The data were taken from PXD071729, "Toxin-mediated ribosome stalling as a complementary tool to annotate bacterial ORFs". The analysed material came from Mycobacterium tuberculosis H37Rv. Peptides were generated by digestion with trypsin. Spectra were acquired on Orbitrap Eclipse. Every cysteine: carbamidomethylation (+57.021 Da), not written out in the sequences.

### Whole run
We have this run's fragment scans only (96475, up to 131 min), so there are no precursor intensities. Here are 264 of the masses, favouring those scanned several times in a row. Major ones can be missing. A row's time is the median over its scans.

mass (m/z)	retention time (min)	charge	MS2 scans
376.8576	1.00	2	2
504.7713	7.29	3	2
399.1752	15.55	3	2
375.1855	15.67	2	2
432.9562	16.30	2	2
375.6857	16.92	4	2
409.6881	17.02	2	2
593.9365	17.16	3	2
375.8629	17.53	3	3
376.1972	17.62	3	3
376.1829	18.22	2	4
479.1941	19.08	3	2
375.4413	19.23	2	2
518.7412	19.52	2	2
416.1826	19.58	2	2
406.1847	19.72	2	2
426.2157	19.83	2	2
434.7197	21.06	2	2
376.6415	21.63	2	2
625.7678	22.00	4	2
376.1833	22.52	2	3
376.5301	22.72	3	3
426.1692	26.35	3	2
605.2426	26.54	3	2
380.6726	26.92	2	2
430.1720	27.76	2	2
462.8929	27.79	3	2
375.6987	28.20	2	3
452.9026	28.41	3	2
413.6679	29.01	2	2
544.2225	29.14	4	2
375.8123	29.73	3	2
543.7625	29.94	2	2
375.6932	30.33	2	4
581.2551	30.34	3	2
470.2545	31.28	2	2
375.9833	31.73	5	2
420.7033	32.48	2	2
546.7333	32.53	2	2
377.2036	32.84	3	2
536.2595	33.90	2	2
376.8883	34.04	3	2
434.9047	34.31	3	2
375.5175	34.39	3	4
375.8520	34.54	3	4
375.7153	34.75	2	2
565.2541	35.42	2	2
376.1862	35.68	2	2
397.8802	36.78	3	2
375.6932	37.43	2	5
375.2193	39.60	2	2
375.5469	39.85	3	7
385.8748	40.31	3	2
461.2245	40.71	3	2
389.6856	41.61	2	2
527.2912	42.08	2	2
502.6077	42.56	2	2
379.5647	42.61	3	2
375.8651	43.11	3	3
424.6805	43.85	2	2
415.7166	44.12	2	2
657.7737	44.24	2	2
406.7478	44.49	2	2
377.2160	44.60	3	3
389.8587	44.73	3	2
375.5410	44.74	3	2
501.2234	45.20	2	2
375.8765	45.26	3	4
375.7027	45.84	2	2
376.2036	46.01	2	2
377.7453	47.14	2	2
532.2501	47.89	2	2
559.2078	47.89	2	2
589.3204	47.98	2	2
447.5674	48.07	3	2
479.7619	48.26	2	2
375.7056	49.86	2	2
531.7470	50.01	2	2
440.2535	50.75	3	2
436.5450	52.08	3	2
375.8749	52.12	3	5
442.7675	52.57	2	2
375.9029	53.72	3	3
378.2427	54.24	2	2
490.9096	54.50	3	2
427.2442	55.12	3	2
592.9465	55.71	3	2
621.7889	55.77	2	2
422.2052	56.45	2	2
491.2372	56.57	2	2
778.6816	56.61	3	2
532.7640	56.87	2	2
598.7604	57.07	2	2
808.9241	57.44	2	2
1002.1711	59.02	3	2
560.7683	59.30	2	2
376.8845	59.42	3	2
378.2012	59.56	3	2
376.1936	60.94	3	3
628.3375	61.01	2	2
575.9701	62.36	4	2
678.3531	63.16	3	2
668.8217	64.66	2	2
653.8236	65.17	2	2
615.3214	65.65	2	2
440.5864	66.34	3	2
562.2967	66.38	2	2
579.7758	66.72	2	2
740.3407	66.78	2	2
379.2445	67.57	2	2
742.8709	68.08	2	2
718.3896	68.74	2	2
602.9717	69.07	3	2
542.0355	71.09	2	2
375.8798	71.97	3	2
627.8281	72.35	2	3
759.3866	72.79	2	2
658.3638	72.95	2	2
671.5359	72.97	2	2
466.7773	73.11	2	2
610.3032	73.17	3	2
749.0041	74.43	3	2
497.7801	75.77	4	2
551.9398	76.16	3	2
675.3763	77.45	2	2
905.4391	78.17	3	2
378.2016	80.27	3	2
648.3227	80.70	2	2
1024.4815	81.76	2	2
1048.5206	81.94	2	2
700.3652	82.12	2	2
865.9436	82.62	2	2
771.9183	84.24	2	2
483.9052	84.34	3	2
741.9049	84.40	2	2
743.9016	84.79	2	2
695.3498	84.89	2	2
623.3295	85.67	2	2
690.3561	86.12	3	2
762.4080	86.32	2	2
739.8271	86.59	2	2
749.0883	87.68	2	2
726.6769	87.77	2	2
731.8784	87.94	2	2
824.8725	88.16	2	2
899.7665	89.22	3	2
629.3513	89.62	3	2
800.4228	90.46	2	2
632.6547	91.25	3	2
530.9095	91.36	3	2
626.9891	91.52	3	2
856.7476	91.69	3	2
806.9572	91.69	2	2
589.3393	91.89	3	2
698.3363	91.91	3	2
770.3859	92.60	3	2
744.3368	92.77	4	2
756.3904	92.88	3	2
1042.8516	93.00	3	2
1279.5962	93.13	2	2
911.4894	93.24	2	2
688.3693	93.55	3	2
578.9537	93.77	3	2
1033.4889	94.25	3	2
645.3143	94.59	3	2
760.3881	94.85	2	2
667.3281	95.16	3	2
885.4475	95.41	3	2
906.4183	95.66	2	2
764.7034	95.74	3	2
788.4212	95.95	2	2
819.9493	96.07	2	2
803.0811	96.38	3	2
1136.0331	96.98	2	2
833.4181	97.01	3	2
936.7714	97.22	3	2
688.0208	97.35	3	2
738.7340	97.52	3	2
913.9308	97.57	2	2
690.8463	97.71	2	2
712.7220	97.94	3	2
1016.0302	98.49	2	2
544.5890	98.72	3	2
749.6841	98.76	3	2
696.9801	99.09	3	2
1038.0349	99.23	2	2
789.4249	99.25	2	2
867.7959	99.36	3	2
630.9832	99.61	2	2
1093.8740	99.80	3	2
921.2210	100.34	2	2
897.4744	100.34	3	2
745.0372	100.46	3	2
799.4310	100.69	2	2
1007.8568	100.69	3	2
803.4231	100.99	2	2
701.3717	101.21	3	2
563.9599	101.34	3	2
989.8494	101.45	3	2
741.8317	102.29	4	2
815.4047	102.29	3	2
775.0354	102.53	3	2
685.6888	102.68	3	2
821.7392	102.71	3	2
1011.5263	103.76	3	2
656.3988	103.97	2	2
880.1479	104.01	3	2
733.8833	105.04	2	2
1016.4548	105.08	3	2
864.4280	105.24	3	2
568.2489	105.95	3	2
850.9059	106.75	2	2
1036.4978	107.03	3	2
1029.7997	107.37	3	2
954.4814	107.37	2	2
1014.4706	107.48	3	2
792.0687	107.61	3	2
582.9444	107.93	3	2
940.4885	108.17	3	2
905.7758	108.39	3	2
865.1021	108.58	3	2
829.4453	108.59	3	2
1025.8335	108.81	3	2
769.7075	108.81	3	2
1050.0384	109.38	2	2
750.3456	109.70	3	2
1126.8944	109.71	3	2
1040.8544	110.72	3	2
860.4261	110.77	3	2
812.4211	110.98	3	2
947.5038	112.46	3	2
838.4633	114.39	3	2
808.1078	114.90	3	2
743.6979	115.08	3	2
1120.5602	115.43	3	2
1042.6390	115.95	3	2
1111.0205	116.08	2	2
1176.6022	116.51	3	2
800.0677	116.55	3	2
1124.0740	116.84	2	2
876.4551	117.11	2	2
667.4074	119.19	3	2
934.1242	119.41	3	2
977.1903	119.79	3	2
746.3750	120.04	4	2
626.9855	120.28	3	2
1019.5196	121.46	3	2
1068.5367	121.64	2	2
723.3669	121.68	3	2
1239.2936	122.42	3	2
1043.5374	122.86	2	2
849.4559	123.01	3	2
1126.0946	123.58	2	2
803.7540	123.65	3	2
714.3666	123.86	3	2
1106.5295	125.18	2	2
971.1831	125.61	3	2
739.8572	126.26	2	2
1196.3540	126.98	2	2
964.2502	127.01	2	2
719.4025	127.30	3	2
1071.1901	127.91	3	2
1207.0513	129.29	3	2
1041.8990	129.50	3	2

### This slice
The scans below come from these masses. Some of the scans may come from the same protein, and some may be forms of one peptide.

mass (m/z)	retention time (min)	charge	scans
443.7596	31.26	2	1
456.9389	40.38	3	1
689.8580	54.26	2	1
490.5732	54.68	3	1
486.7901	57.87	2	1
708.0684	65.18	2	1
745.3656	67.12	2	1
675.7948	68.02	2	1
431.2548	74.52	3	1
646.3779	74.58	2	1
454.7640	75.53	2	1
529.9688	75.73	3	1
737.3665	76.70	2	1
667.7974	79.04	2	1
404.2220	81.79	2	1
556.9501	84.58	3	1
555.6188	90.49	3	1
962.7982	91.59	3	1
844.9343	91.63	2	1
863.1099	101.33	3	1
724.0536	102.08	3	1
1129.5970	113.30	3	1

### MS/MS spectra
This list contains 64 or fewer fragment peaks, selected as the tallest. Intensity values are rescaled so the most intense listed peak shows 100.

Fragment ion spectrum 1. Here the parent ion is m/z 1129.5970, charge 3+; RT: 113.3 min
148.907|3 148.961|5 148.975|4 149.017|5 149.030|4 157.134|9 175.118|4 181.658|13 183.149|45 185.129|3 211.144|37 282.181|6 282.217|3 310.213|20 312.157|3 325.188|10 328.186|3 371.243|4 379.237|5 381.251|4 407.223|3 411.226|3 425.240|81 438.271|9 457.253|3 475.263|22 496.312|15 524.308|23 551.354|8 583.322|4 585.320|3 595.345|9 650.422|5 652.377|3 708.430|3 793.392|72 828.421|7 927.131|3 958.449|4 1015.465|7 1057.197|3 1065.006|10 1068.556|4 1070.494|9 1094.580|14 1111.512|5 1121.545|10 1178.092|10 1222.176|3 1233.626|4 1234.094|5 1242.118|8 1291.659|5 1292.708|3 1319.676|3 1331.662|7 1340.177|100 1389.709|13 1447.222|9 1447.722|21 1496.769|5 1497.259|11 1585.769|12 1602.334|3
Best hit: AIPIVDVPVQLIVNSQDPYVRPYGYDQTAR
Match confidence: 0.99
Other possibilities: none
Source protein: Probable oxidoreductase EphD (ephD, P9WGS3)
Labelled peaks: a2 157.13, y1 175.12, internal IP-CO 183.15, b2 185.13, internal IP 211.14, b3 282.18, internal PIV 310.21, internal DVP 312.16, internal PVQ 325.19, internal IVD 328.19, internal VDVP 411.23, internal PIVD 425.24, internal PVQL 438.27, y4-H2O 457.25, y4 475.26, internal PIVDV 524.31, internal PVQLI 551.35, internal PVQLIV 650.42, b7 708.43, y13 2+ 793.39, y16 2+ 958.45, y17 2+ 1015.47, y18 2+ 1065.01, y9 1070.49, y19 2+ 1121.55, y20 2+ 1178.09, y21 2+ 1242.12, y22 2+ 1291.66, y23-NH3 2+ 1331.66, y23 2+ 1340.18, y24 2+ 1389.71, y25 2+ 1447.22, y25 2+ isotope 1447.72, y26 2+ 1496.77, y26 2+ isotope 1497.26, y13 1585.77

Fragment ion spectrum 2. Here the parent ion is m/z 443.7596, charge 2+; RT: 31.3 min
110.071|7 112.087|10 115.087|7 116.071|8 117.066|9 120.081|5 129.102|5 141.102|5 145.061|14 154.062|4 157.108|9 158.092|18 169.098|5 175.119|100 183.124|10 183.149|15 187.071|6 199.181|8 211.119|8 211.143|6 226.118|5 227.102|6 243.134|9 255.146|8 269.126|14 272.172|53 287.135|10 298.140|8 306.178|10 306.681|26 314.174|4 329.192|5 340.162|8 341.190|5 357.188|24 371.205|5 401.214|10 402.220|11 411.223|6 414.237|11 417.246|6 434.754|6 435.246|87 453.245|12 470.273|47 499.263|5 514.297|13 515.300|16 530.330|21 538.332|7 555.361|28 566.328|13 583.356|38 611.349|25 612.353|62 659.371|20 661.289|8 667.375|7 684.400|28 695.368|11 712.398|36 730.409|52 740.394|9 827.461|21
Best hit: RAELIER
Match confidence: 0.99
Other possibilities: none
Source protein: Multidrug efflux system ATP-binding protein Rv1218c (Rv1218c, O86311)
Labelled peaks: Imm-R-NH3 112.09, y1-H2O 157.11, y1-NH3 158.09, y1 175.12, b2-NH3 211.12, internal EL 243.13, y2-NH3 287.14, a3 329.19, b3-NH3 340.16, b3 357.19, y3 417.25, precursor-H2O 2+ 434.75, precursor-NH3 2+ 435.25, b4-NH3 453.25, b4 470.27, y4 530.33, a5 555.36, b5-NH3 566.33, b5 583.36, y5 659.37, a6 684.40, b6-NH3 695.37, b6 712.40, y6 730.41
Another precursor seems to contribute: SGEPIEPR (2+, m/z 442.73): b2 145.06, y2 272.17, y3 401.21, y4 514.30, y5 611.35, y6 740.39

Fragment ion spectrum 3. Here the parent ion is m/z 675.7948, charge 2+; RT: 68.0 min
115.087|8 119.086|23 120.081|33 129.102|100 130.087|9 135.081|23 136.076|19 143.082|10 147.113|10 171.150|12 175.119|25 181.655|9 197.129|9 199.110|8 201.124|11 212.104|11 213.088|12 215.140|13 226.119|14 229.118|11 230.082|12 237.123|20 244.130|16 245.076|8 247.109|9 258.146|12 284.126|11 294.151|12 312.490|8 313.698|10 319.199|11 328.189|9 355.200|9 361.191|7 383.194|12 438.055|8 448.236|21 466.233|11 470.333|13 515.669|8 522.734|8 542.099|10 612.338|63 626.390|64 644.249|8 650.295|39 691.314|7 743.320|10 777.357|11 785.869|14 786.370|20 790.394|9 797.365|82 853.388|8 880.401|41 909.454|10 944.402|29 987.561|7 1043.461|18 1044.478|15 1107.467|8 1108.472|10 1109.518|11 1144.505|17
Best hit: AATYM[+15.9949]FSDCLR
Match confidence: 0.99
Other possibilities: none
Source protein: Probable oxidoreductase EphD (ephD, P9WGS3)
Labelled peaks: a2 115.09, Imm-F 120.08, Imm-Y 136.08, b2 143.08, y1 175.12, b3-H2O 226.12, b3 244.13, y3 448.24, y5 650.30, y6 797.37, y7-CH4SO 880.40, y7 944.40, y8-CH4SO 1043.46, y8 1107.47, y8 isotope 1108.47

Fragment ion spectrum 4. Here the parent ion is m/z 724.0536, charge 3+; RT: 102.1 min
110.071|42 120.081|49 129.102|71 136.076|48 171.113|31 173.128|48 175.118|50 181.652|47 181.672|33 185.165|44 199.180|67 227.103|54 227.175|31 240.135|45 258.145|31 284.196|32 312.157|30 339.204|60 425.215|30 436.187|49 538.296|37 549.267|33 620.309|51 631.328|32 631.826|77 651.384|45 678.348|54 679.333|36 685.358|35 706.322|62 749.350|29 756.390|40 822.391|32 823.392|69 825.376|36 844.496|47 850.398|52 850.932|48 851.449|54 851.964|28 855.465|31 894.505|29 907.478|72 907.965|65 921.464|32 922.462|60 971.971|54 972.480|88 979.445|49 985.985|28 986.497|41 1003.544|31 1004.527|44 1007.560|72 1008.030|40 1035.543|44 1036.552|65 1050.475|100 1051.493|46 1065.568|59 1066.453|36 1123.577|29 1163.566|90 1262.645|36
Best hit: GVTVLLSSHILAETEALCEK
Match confidence: 0.99
Other possibilities: none
Source protein: Multidrug efflux system ATP-binding protein Rv1218c (Rv1218c, O86311)
Labelled peaks: Imm-H 110.07, a2 129.10, b3-H2O 240.14, b3 258.15, b4-H2O 339.20, internal LSSH 425.22, y3 436.19, y4 549.27, y5 620.31, y6 749.35, y7 850.40, y15 2+ 850.93, b9 894.51, y16 2+ 907.48, y8 979.45, y9 1050.48, y10 1163.57

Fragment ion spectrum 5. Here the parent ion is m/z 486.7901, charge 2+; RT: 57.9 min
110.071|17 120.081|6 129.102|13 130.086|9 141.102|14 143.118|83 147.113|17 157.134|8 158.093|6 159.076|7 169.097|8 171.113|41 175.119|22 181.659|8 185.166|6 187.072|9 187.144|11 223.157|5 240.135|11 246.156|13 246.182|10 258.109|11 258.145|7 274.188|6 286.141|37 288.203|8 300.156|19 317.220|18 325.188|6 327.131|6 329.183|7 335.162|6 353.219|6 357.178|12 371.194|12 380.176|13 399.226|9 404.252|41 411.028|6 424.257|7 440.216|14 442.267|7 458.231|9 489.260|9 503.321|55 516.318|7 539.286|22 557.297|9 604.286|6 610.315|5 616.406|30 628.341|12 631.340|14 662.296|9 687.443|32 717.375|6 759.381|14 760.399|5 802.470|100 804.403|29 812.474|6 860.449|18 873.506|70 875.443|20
Best hit: VADAIVSAVK
Match confidence: 0.99
Other possibilities: none
Source protein: Probable oxidoreductase EphD (ephD, P9WGS3)
Labelled peaks: y1-H2O 129.10, y1-NH3 130.09, a2 143.12, y1 147.11, internal SA 159.08, b2 171.11, internal AD 187.07, y2 246.18, internal ADA 258.11, a3 258.15, b3 286.14, internal DAI 300.16, y3 317.22, a4 329.18, b4 357.18, internal ADAI 371.19, internal DAIV 399.23, y4 404.25, y5 503.32, y6 616.41, y7 687.44, y8 802.47, y9 873.51

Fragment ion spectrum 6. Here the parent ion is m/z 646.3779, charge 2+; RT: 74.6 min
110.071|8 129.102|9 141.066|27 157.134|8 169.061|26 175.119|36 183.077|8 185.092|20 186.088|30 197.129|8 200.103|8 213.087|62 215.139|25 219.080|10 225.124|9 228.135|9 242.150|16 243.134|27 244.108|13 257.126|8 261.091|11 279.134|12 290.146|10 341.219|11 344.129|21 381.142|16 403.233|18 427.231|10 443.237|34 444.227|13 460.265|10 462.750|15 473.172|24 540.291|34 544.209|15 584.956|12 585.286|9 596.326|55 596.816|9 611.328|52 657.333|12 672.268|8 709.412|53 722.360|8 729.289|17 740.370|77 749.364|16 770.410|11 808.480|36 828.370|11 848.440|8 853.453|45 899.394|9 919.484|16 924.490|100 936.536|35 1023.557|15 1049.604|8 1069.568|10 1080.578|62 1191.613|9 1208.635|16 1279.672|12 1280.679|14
Best hit: ELIQVLGHAGVR
Match confidence: 0.99
Other possibilities: none
Source protein: Multidrug efflux system ATP-binding protein Rv1218c (Rv1218c, O86311)
Labelled peaks: Imm-H 110.07, y1 175.12, a2 215.14, b2-H2O 225.12, internal AGV 228.14, b2 243.13, internal IQV 341.22, y6 596.33, y7 709.41, y8 808.48, y9 936.54
Another precursor seems to contribute: ANPDMEAQGVAIEAHLDR (3+, m/z 646.31): b2 186.09, y2 290.15, y3 403.23, y4 540.29, y5 611.33, b7 729.29, y6 740.37, y7 853.45, y8 924.49, y9 1023.56, y10 1080.58, y11 1208.64, y12 1279.67

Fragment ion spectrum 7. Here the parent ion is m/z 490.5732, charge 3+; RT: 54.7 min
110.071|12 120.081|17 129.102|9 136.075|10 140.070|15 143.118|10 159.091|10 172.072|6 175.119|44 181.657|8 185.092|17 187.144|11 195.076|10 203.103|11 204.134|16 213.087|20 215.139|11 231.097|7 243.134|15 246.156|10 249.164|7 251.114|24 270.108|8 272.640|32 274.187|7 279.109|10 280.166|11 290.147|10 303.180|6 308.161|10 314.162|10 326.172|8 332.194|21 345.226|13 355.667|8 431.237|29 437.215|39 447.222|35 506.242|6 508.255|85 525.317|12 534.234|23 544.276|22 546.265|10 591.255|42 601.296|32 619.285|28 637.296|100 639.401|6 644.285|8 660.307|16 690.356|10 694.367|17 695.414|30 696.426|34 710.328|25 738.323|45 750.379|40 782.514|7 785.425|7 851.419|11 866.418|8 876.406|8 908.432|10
Best hit: EGEVHGFLGPN[+0.9840]GAGK
Match confidence: 0.85
Other possibilities: none
Source protein: Multidrug efflux system ATP-binding protein Rv1218c (Rv1218c, O86311)
Labelled peaks: Imm-H 110.07, Imm-F 120.08, y1-H2O 129.10, y2 204.13, internal GPN[+0.9840] 270.11, y6 2+ 272.64, y4 332.19, y5 447.22, b5-H2O 534.23, y6 544.28, b6-H2O 591.26, y7 601.30, b7-H2O 738.32, b9-H2O 908.43

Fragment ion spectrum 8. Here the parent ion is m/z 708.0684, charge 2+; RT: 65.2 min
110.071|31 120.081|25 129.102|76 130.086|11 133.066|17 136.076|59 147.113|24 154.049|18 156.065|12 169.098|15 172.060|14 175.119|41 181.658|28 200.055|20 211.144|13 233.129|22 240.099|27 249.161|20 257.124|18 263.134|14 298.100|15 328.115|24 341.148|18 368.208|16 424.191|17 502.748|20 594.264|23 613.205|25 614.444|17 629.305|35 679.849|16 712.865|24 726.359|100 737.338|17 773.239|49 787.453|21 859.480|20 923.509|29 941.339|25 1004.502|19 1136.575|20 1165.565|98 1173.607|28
Best hit: none found
Seems to contain ions of: CDAEHCPAYLESTKPENVPYYQR (4+, m/z 707.57): y1 175.12, b5 613.21, y4 629.31, y5 726.36, b6 773.24, y9 1165.57

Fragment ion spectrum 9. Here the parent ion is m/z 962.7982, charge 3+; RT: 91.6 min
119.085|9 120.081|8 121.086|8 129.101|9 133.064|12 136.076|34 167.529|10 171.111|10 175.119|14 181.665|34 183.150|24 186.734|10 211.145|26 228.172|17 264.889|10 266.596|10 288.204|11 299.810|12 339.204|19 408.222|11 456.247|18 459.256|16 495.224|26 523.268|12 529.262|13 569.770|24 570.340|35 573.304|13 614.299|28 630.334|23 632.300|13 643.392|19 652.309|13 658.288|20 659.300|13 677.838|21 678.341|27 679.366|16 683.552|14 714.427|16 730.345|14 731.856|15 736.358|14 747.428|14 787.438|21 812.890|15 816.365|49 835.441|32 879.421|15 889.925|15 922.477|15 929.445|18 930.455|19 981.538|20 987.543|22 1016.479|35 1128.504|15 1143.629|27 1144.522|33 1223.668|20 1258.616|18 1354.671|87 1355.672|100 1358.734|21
Best hit: GTGGHIVNVSSM[+15.9949]AAYAPLQSLSAYCTSK
Match confidence: 0.90
Other possibilities: none
Source protein: Probable oxidoreductase EphD (ephD, P9WGS3)
Labelled peaks: y1-H2O 129.10, Imm-Y 136.08, internal PL-CO 183.15, internal PL 211.15, internal PLQ 339.20, y4 495.22, b6 523.27, b12-H2O 2+ 569.77, b13 2+ 614.30, y5 658.29, y12 2+ 677.84, y12 2+ isotope 678.34, y7 816.37, b9 835.44, b10 922.48, y8 929.45, y17-H2O 2+ 930.46, y9 1016.48, y10 1144.52, y12 1354.67, y26-H2O 2+ 1355.67

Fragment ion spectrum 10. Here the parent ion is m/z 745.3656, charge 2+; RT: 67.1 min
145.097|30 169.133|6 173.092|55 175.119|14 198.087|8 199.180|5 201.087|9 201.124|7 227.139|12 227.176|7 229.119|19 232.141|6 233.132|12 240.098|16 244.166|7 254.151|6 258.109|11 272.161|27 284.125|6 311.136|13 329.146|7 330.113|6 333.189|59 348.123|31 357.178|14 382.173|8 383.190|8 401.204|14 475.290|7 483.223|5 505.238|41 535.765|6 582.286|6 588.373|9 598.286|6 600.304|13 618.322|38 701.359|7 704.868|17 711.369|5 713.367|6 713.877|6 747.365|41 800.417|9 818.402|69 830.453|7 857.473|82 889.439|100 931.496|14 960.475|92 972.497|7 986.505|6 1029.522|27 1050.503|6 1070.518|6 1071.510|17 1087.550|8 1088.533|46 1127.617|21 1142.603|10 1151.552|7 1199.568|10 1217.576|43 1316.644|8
Best hit: AEM[+15.9949]IGDPGDLSQIK
Match confidence: 0.95
Other possibilities: none
Source protein: Multidrug efflux system ATP-binding protein Rv1218c (Rv1218c, O86311)
Labelled peaks: a2 173.09, b2 201.09, b3-CH4SO 284.13, b3-H2O 330.11, b3 348.12, y4 475.29, y5 588.37, precursor-CH4SO 2+ 713.37, y8 857.47, y9 972.50, y10 1029.52, y11 1142.60
Another precursor seems to contribute: TAVEQAAAELGDTGR (2+, m/z 744.87): y1 175.12, y2 232.14, b3 272.16, y3 333.19, b4 401.20, y5 505.24, b6 600.30, y6 618.32, y7 747.37, y8 818.40, y9 889.44, y10 960.48, y11 1088.53, y12 1217.58, y13 1316.64

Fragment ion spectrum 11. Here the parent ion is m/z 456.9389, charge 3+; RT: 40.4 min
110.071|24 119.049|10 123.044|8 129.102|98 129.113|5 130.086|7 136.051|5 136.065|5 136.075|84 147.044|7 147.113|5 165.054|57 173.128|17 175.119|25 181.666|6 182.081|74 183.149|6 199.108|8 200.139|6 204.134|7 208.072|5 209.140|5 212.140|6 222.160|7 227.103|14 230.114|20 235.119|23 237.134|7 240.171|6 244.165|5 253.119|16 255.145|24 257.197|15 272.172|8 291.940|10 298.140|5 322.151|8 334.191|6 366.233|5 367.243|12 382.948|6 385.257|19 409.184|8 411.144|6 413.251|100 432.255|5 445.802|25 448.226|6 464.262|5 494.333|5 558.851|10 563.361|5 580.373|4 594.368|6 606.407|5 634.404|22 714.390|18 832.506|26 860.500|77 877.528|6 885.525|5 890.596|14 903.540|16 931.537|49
Best hit: KKPIRPVAPEAY
Match confidence: 0.75
Other possibilities: none
Source protein: Probable oxidoreductase EphD (ephD, P9WGS3), if the peptide is right
Labelled peaks: b2 2+ 129.10, Imm-R 129.11, Imm-Y 136.08, y1 182.08, b2-NH3 240.17, y2 253.12, b2 257.20, internal APE 298.14, internal PIR 367.24, b8 2+ 445.80, b9 2+ 494.33, b10 2+ 558.85, b11 2+ 594.37, b5-NH3 606.41, internal PIRPVA 634.40, b8 890.60

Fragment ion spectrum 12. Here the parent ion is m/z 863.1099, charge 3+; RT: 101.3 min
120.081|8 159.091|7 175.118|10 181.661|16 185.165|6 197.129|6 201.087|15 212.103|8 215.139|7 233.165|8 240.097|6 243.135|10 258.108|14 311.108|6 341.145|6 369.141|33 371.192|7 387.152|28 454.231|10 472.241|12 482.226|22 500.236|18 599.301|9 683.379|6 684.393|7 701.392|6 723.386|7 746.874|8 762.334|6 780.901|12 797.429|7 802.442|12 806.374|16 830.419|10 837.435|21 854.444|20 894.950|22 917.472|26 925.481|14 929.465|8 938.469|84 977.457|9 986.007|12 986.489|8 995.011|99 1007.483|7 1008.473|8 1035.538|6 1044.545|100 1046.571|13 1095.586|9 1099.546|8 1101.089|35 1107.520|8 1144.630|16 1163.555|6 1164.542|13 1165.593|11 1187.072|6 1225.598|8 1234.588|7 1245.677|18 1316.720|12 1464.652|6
Best hit: EGAEIVISDIDEATVKDTAAEIAAR
Match confidence: 0.99
Other possibilities: none
Source protein: Probable oxidoreductase EphD (ephD, P9WGS3)
Labelled peaks: y1 175.12, internal AE 201.09, internal EI-CO 215.14, b3-H2O 240.10, internal EI 243.14, b3 258.11, b4-H2O 369.14, internal GAEI 371.19, b4 387.15, a5 472.24, b5-H2O 482.23, b5 500.24, b6 599.30, y7-H2O 683.38, y7 701.39, y14 2+ 723.39, y15 2+ 780.90, y8 802.44, y16 2+ 837.44, y17 2+ 894.95, y9 917.47, y18-H2O 2+ 929.47, y18 2+ 938.47, y19-H2O 2+ 986.01, y19-NH3 2+ 986.49, y19 2+ 995.01, y20-H2O 2+ 1035.54, y20 2+ 1044.55, y21 2+ 1101.09, y11 1144.63, y22 2+ 1165.59, y12 1245.68, y13 1316.72

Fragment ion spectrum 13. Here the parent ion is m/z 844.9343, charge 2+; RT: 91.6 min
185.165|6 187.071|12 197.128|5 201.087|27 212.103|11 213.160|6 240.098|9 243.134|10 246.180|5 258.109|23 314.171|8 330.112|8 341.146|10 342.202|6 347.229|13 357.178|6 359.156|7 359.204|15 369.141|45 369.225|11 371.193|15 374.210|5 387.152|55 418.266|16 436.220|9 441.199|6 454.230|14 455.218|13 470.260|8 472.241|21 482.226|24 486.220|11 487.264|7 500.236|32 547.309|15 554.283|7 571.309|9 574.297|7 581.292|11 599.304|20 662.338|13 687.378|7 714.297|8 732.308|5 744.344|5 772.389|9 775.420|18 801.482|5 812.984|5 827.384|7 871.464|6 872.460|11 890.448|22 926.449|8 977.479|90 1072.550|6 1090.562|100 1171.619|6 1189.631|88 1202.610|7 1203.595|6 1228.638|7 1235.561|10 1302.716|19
Against scan 12, this peptide measures about 898.45 Da lighter. The peaks in common include scan 12's b3, b4, b5 and b6. Shifted by that mass: that scan's y11 to 246.18 (y2 here), y12 to 347.23 (y3 here), y13 to 418.27 (y4 here).
Best hit: EGAEIVISDIDEATVK
Match confidence: 0.99
Other possibilities: none
Source protein: Probable oxidoreductase EphD (ephD, P9WGS3)
Labelled peaks: internal IV-CO 185.17, b2 187.07, internal AE 201.09, internal IV 213.16, b3-H2O 240.10, internal EI 243.13, y2 246.18, b3 258.11, internal AEI 314.17, internal EIV 342.20, y3 347.23, a4 359.16, b4-H2O 369.14, internal GAEI 371.19, b4 387.15, y4 418.27, a5 472.24, b5-H2O 482.23, b5 500.24, y5 547.31, a6 571.31, b6-H2O 581.29, b6 599.30, y6 662.34, y7 775.42, y8 890.45, y9 977.48, y10-H2O 1072.55, y10 1090.56, y11-H2O 1171.62, y11 1189.63, y12 1302.72

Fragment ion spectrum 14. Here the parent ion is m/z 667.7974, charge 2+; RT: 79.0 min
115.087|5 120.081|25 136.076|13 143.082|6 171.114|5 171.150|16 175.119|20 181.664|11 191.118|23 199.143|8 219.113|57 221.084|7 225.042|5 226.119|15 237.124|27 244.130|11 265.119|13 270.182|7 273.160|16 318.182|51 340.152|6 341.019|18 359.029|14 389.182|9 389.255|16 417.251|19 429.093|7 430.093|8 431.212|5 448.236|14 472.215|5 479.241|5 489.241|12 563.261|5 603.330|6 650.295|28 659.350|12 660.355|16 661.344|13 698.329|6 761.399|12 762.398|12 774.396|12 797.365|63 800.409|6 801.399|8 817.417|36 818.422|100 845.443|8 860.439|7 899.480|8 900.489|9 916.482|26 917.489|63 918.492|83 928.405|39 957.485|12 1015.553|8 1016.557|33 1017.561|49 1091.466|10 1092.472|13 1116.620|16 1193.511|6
Compared with scan 3, this peptide measures about 15.99 Da lighter. The peaks in common include scan 3's b2, b3, y1, y3, y5 and y6. Shifted by that mass: that scan's y7 to 928.41, y8 to 1091.47.
Best hit: AATYMFSDCLR
Match confidence: 0.99
Other possibilities: none
Source protein: Probable oxidoreductase EphD (ephD, P9WGS3)
Labelled peaks: a2 115.09, Imm-F 120.08, Imm-Y 136.08, b2 143.08, y1 175.12, b3-H2O 226.12, b3 244.13, b4-H2O 389.18, y3-NH3 431.21, y3 448.24, y4 563.26, y5 650.30, y6 797.37, y7 928.41, y8 1091.47, y8 isotope 1092.47

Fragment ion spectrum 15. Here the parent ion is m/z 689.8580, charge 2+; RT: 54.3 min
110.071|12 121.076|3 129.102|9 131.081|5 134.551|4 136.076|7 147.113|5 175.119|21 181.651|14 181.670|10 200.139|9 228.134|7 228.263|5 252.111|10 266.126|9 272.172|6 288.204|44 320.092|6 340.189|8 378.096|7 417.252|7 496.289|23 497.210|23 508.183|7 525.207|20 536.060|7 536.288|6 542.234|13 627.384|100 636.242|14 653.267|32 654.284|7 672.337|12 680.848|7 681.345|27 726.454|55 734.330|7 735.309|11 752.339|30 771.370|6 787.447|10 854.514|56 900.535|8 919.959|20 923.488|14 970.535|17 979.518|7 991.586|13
Best hit: SADNHQVPIEIR
Match confidence: 0.99
Other possibilities: none
Source protein: Multidrug efflux system ATP-binding protein Rv1218c (Rv1218c, O86311)
Labelled peaks: Imm-H 110.07, a2 131.08, y1 175.12, internal QV-CO 200.14, internal QV 228.13, internal NH 252.11, internal HQ 266.13, y2 288.20, internal PIE 340.19, y3 417.25, y8 2+ 496.29, a5 497.21, b5-NH3 508.18, b5 525.21, y5 627.38, b6-NH3 636.24, b6 653.27, precursor-H2O 2+ 680.85, precursor-NH3 2+ 681.35, y6 726.45, b7-H2O 734.33, b7-NH3 735.31, b7 752.34, y7 854.51

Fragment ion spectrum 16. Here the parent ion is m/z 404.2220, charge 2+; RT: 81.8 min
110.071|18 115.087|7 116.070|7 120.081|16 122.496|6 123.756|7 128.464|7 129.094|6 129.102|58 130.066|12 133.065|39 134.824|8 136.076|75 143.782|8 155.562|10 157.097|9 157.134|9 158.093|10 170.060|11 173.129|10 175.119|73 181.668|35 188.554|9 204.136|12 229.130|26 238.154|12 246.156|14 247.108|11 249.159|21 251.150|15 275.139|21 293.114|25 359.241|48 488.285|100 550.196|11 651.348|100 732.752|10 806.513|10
Best hit: not identified

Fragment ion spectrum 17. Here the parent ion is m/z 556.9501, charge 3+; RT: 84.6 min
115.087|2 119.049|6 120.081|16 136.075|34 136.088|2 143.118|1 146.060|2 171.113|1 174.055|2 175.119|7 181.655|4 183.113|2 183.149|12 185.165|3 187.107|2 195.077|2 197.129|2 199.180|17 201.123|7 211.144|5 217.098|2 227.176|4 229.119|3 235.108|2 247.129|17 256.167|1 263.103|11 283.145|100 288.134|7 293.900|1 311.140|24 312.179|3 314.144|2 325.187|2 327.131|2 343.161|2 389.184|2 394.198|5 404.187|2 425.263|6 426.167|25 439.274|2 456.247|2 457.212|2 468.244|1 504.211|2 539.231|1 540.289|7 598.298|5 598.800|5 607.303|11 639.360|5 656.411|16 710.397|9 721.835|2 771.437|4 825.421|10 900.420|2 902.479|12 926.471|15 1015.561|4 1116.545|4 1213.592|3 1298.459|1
Best hit: LLGGDPW[+3.9949]TDAVDLHR
Match confidence: 0.90
Other possibilities: none
Source protein: Multidrug efflux system ATP-binding protein Rv1218c (Rv1218c, O86311)
Labelled peaks: y1 175.12, a2 199.18, b2 227.18, y2 312.18, internal GGDP 327.13, internal LGGD 343.16, internal PW[+3.9949]T 389.18, y3 425.26, b5 456.25, internal DPW[+3.9949]T 504.21, y4 540.29, y10-H2O 2+ 598.30, y10-H2O 2+ isotope 598.80, y10 2+ 607.30, y5 639.36, y6 710.40, y13 2+ 721.84, y7 825.42, y8 926.47, y9 1116.55, y10 1213.59

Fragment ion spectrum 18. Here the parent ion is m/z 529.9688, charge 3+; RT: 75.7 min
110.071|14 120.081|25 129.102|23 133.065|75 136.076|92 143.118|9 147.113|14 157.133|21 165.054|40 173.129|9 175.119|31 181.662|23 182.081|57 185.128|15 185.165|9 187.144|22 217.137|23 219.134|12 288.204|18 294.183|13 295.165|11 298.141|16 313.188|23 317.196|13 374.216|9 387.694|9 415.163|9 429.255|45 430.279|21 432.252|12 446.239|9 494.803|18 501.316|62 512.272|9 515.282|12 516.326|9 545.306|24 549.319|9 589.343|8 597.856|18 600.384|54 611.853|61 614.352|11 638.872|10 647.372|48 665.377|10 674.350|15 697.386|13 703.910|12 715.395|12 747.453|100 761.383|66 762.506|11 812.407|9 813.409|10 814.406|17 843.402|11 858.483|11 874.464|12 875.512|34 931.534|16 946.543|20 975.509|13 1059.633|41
Best hit: KPIRPVAPEAYALY
Match confidence: 0.99
Other possibilities: none
Source protein: Probable oxidoreductase EphD (ephD, P9WGS3)
Labelled peaks: Imm-Y 136.08, y1 182.08, y2 295.17, internal APE 298.14, b8 2+ 430.28, b9 2+ 494.80, b11 2+ 611.85, b12 2+ 647.37, b13 2+ 703.91, b7 762.51, b10 1059.63

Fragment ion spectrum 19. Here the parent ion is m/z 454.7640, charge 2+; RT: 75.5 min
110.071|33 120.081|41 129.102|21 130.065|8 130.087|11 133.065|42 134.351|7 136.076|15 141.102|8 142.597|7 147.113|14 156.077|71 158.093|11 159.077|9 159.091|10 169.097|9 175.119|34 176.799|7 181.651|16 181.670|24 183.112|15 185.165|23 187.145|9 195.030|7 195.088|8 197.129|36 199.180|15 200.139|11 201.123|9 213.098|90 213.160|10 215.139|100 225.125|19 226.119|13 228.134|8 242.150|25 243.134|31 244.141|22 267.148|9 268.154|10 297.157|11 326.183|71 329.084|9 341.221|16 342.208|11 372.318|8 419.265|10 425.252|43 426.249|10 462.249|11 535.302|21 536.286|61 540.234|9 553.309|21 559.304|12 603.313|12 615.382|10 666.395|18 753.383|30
Compared with scan 6, this peptide measures about 383.23 Da lighter. The peaks in common include that scan's b2. Moved by the same mass: that scan's y6 to 213.10 (y2 here), y7 to 326.18 (y3 here), y8 to 425.25 (y4 here), y9 to 553.31 (y5 here).
Best hit: ELIQVLGH
Match confidence: 0.99
Other possibilities: none
Source protein: Multidrug efflux system ATP-binding protein Rv1218c (Rv1218c, O86311)
Labelled peaks: Imm-H 110.07, y1 156.08, internal VL-CO 185.17, y2-H2O 195.09, internal QV-CO 200.14, y2 213.10, internal VL 213.16, a2 215.14, b2-H2O 225.13, internal QV 228.13, internal IQ 242.15, b2 243.13, y3 326.18, internal IQV 341.22, y4 425.25, y5-NH3 536.29, y5 553.31, y6 666.40

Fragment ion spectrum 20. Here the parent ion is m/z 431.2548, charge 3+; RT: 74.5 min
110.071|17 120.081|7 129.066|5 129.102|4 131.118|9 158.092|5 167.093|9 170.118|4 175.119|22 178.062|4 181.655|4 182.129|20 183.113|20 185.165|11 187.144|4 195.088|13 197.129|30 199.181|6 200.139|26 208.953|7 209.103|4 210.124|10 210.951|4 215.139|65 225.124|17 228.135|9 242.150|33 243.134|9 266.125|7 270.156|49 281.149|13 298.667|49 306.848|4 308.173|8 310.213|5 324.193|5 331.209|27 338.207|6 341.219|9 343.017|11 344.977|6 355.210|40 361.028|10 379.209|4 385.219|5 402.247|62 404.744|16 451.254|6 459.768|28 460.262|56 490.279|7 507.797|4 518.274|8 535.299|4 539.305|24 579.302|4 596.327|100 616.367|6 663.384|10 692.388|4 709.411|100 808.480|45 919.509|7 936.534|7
Same neutral mass as scan 6, at another charge and at about the same time. Recurring here: that scan's b2, y1, y6, y7, y8 and y9.
Best hit: ELIQVLGHAGVR
Match confidence: 0.99
Other possibilities: none
Source protein: Multidrug efflux system ATP-binding protein Rv1218c (Rv1218c, O86311)
Labelled peaks: Imm-H 110.07, internal AG 129.07, y1-NH3 158.09, internal GH-CO 167.09, y1 175.12, internal GH 195.09, internal QV-CO 200.14, internal HA 209.10, a2 215.14, b2-H2O 225.12, internal QV 228.14, internal IQ 242.15, b2 243.13, internal GHA 266.13, y5 2+ 270.16, y6 2+ 298.67, internal LGH 308.17, y3 331.21, b3-H2O 338.21, internal IQV 341.22, y7 2+ 355.21, internal LGHA 379.21, y4-NH3 385.22, y4 402.25, y8 2+ 404.74, y9-NH3 2+ 460.26, y5 539.31, y6-NH3 579.30, y6 596.33, y7-NH3 692.39, y7 709.41, y8 808.48, y9-NH3 919.51, y9 936.53

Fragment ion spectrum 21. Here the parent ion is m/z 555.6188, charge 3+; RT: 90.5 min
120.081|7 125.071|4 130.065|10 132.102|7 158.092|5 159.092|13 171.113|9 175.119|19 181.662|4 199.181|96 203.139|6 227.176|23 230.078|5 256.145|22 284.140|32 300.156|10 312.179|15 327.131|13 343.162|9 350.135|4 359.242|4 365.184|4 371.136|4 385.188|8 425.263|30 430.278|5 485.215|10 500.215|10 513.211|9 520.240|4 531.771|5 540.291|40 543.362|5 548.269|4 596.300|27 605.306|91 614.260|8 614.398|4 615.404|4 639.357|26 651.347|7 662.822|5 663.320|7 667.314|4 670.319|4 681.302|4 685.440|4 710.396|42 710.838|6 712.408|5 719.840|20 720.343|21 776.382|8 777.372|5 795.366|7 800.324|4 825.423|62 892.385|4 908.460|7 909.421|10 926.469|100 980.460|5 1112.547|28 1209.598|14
Compared with scan 17, the neutral mass is about 3.99 Da lighter. Shared peaks include that scan's y1, y2, y3, y4, y5, y6, y7 and y8. Shifted by that mass, divided by the ion's charge: scan 17's y9 to 1112.55, y10 to 1209.60, y10 2+ to 605.31, y13 2+ to 719.84.
Best hit: LLGGDPWTDAVDLHR
Match confidence: 0.99
Other possibilities: none
Source protein: Multidrug efflux system ATP-binding protein Rv1218c (Rv1218c, O86311)
Labelled peaks: y1-NH3 158.09, Imm-W 159.09, y1 175.12, a2 199.18, b2 227.18, internal GGD 230.08, internal PW-CO 256.15, internal PW 284.14, y2 312.18, internal GGDP 327.13, internal LGGD 343.16, internal PWT 385.19, y3 425.26, internal DPWT 500.22, y4 540.29, y9-NH3 2+ 548.27, y10-H2O 2+ 596.30, y10 2+ 605.31, y5 639.36, y11 2+ 662.82, y11 2+ isotope 663.32, internal PWTDAV 670.32, y6 710.40, y13-H2O 2+ 710.84, y13 2+ 719.84, y13 2+ isotope 720.34, y14 2+ 776.38, y7 825.42, y8-H2O 908.46, y8 926.47, y9 1112.55, y10 1209.60
Another precursor seems to contribute: VAHGIGEVSEAALALAR (3+, m/z 555.31): b2 171.11, y3 359.24, y4 430.28, y5 543.36, y6 614.40, y7 685.44

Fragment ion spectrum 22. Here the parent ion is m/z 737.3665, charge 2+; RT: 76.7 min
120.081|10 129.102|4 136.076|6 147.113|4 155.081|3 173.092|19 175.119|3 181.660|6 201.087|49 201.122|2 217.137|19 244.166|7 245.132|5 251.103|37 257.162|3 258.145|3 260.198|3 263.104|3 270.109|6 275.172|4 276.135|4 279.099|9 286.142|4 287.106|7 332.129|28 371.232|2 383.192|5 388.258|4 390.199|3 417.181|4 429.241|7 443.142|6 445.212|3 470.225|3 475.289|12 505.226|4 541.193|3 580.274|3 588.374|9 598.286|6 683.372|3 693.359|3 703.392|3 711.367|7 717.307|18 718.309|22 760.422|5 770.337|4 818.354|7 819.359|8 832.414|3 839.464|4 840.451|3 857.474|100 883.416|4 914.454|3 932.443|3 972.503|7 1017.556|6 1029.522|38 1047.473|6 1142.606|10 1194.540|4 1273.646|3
Compared with scan 10, the neutral mass is about 16.00 Da lighter. The peaks in common include that scan's b2, y4, y5, y8, y9, y10 and y11. Shifted by that mass: scan 10's b3 to 332.13.
Best hit: AEMIGDPGDLSQIK
Match confidence: 0.99
Other possibilities: none
Source protein: Multidrug efflux system ATP-binding protein Rv1218c (Rv1218c, O86311)
Labelled peaks: y1-H2O 129.10, y1 147.11, internal PG 155.08, a2 173.09, b2 201.09, internal LS 201.12, internal MI-CO 217.14, internal MI 245.13, y2 260.20, internal GDP 270.11, internal IGD 286.14, b3 332.13, y3-NH3 371.23, internal IGDP 383.19, y3 388.26, internal MIGD 417.18, y8 2+ 429.24, b4 445.21, internal PGDLS 470.23, y4 475.29, y5 588.37, internal PGDLSQ 598.29, y7 760.42, y8-H2O 839.46, y8-NH3 840.45, y8 857.47, y9 972.50, y10 1029.52, y11 1142.61, y12 1273.65
Another precursor seems to contribute: DYFDLTPDDDQK (2+, m/z 736.32): y2 275.17, b2 279.10, y3 390.20, y4 505.23, b4 541.19, y6 717.31, y7 818.35

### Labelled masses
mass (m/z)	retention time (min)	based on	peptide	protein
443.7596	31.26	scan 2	RAELIER	Rv1218c
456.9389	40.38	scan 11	KKPIRPVAPEAY (uncertain)	ephD, if the peptide is right
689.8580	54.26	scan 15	SADNHQVPIEIR	Rv1218c
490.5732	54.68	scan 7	EGEVHGFLGPN[+0.9840]GAGK	Rv1218c
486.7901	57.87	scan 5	VADAIVSAVK	ephD
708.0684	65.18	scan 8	unknown	-
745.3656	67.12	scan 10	AEM[+15.9949]IGDPGDLSQIK	Rv1218c
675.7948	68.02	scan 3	AATYM[+15.9949]FSDCLR	ephD
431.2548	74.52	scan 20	ELIQVLGHAGVR	Rv1218c
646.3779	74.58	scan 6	ELIQVLGHAGVR	Rv1218c
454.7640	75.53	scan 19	ELIQVLGH	Rv1218c
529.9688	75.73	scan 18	KPIRPVAPEAYALY	ephD
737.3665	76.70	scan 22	AEMIGDPGDLSQIK	Rv1218c
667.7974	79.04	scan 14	AATYMFSDCLR	ephD
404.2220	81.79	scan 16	unknown	-
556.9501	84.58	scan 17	LLGGDPW[+3.9949]TDAVDLHR	Rv1218c
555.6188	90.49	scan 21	LLGGDPWTDAVDLHR	Rv1218c
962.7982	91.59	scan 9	GTGGHIVNVSSM[+15.9949]AAYAPLQSLSAYCTSK	ephD
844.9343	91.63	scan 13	EGAEIVISDIDEATVK	ephD
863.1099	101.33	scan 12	EGAEIVISDIDEATVKDTAAEIAAR	ephD
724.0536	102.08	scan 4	GVTVLLSSHILAETEALCEK	Rv1218c
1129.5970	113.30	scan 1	AIPIVDVPVQLIVNSQDPYVRPYGYDQTAR	ephD

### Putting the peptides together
- Scans 1, 3, 5, 9, 12, 13, 14 and 18: 7 peptides of Probable oxidoreductase EphD (ephD, P9WGS3). These scans cover residues 237-266, 347-371, 451-489, 548-557 and 560-573 of its 592 residues. Scan 11 may belong here too.
- Scans 2, 4, 6, 7, 10, 15, 17, 19, 20, 21 and 22: 8 peptides of Multidrug efflux system ATP-binding protein Rv1218c (Rv1218c, O86311). These scans cover residues 2-13, 34-48, 68-82, 118-124, 185-204, 232-245 and 268-279 of its 311 residues.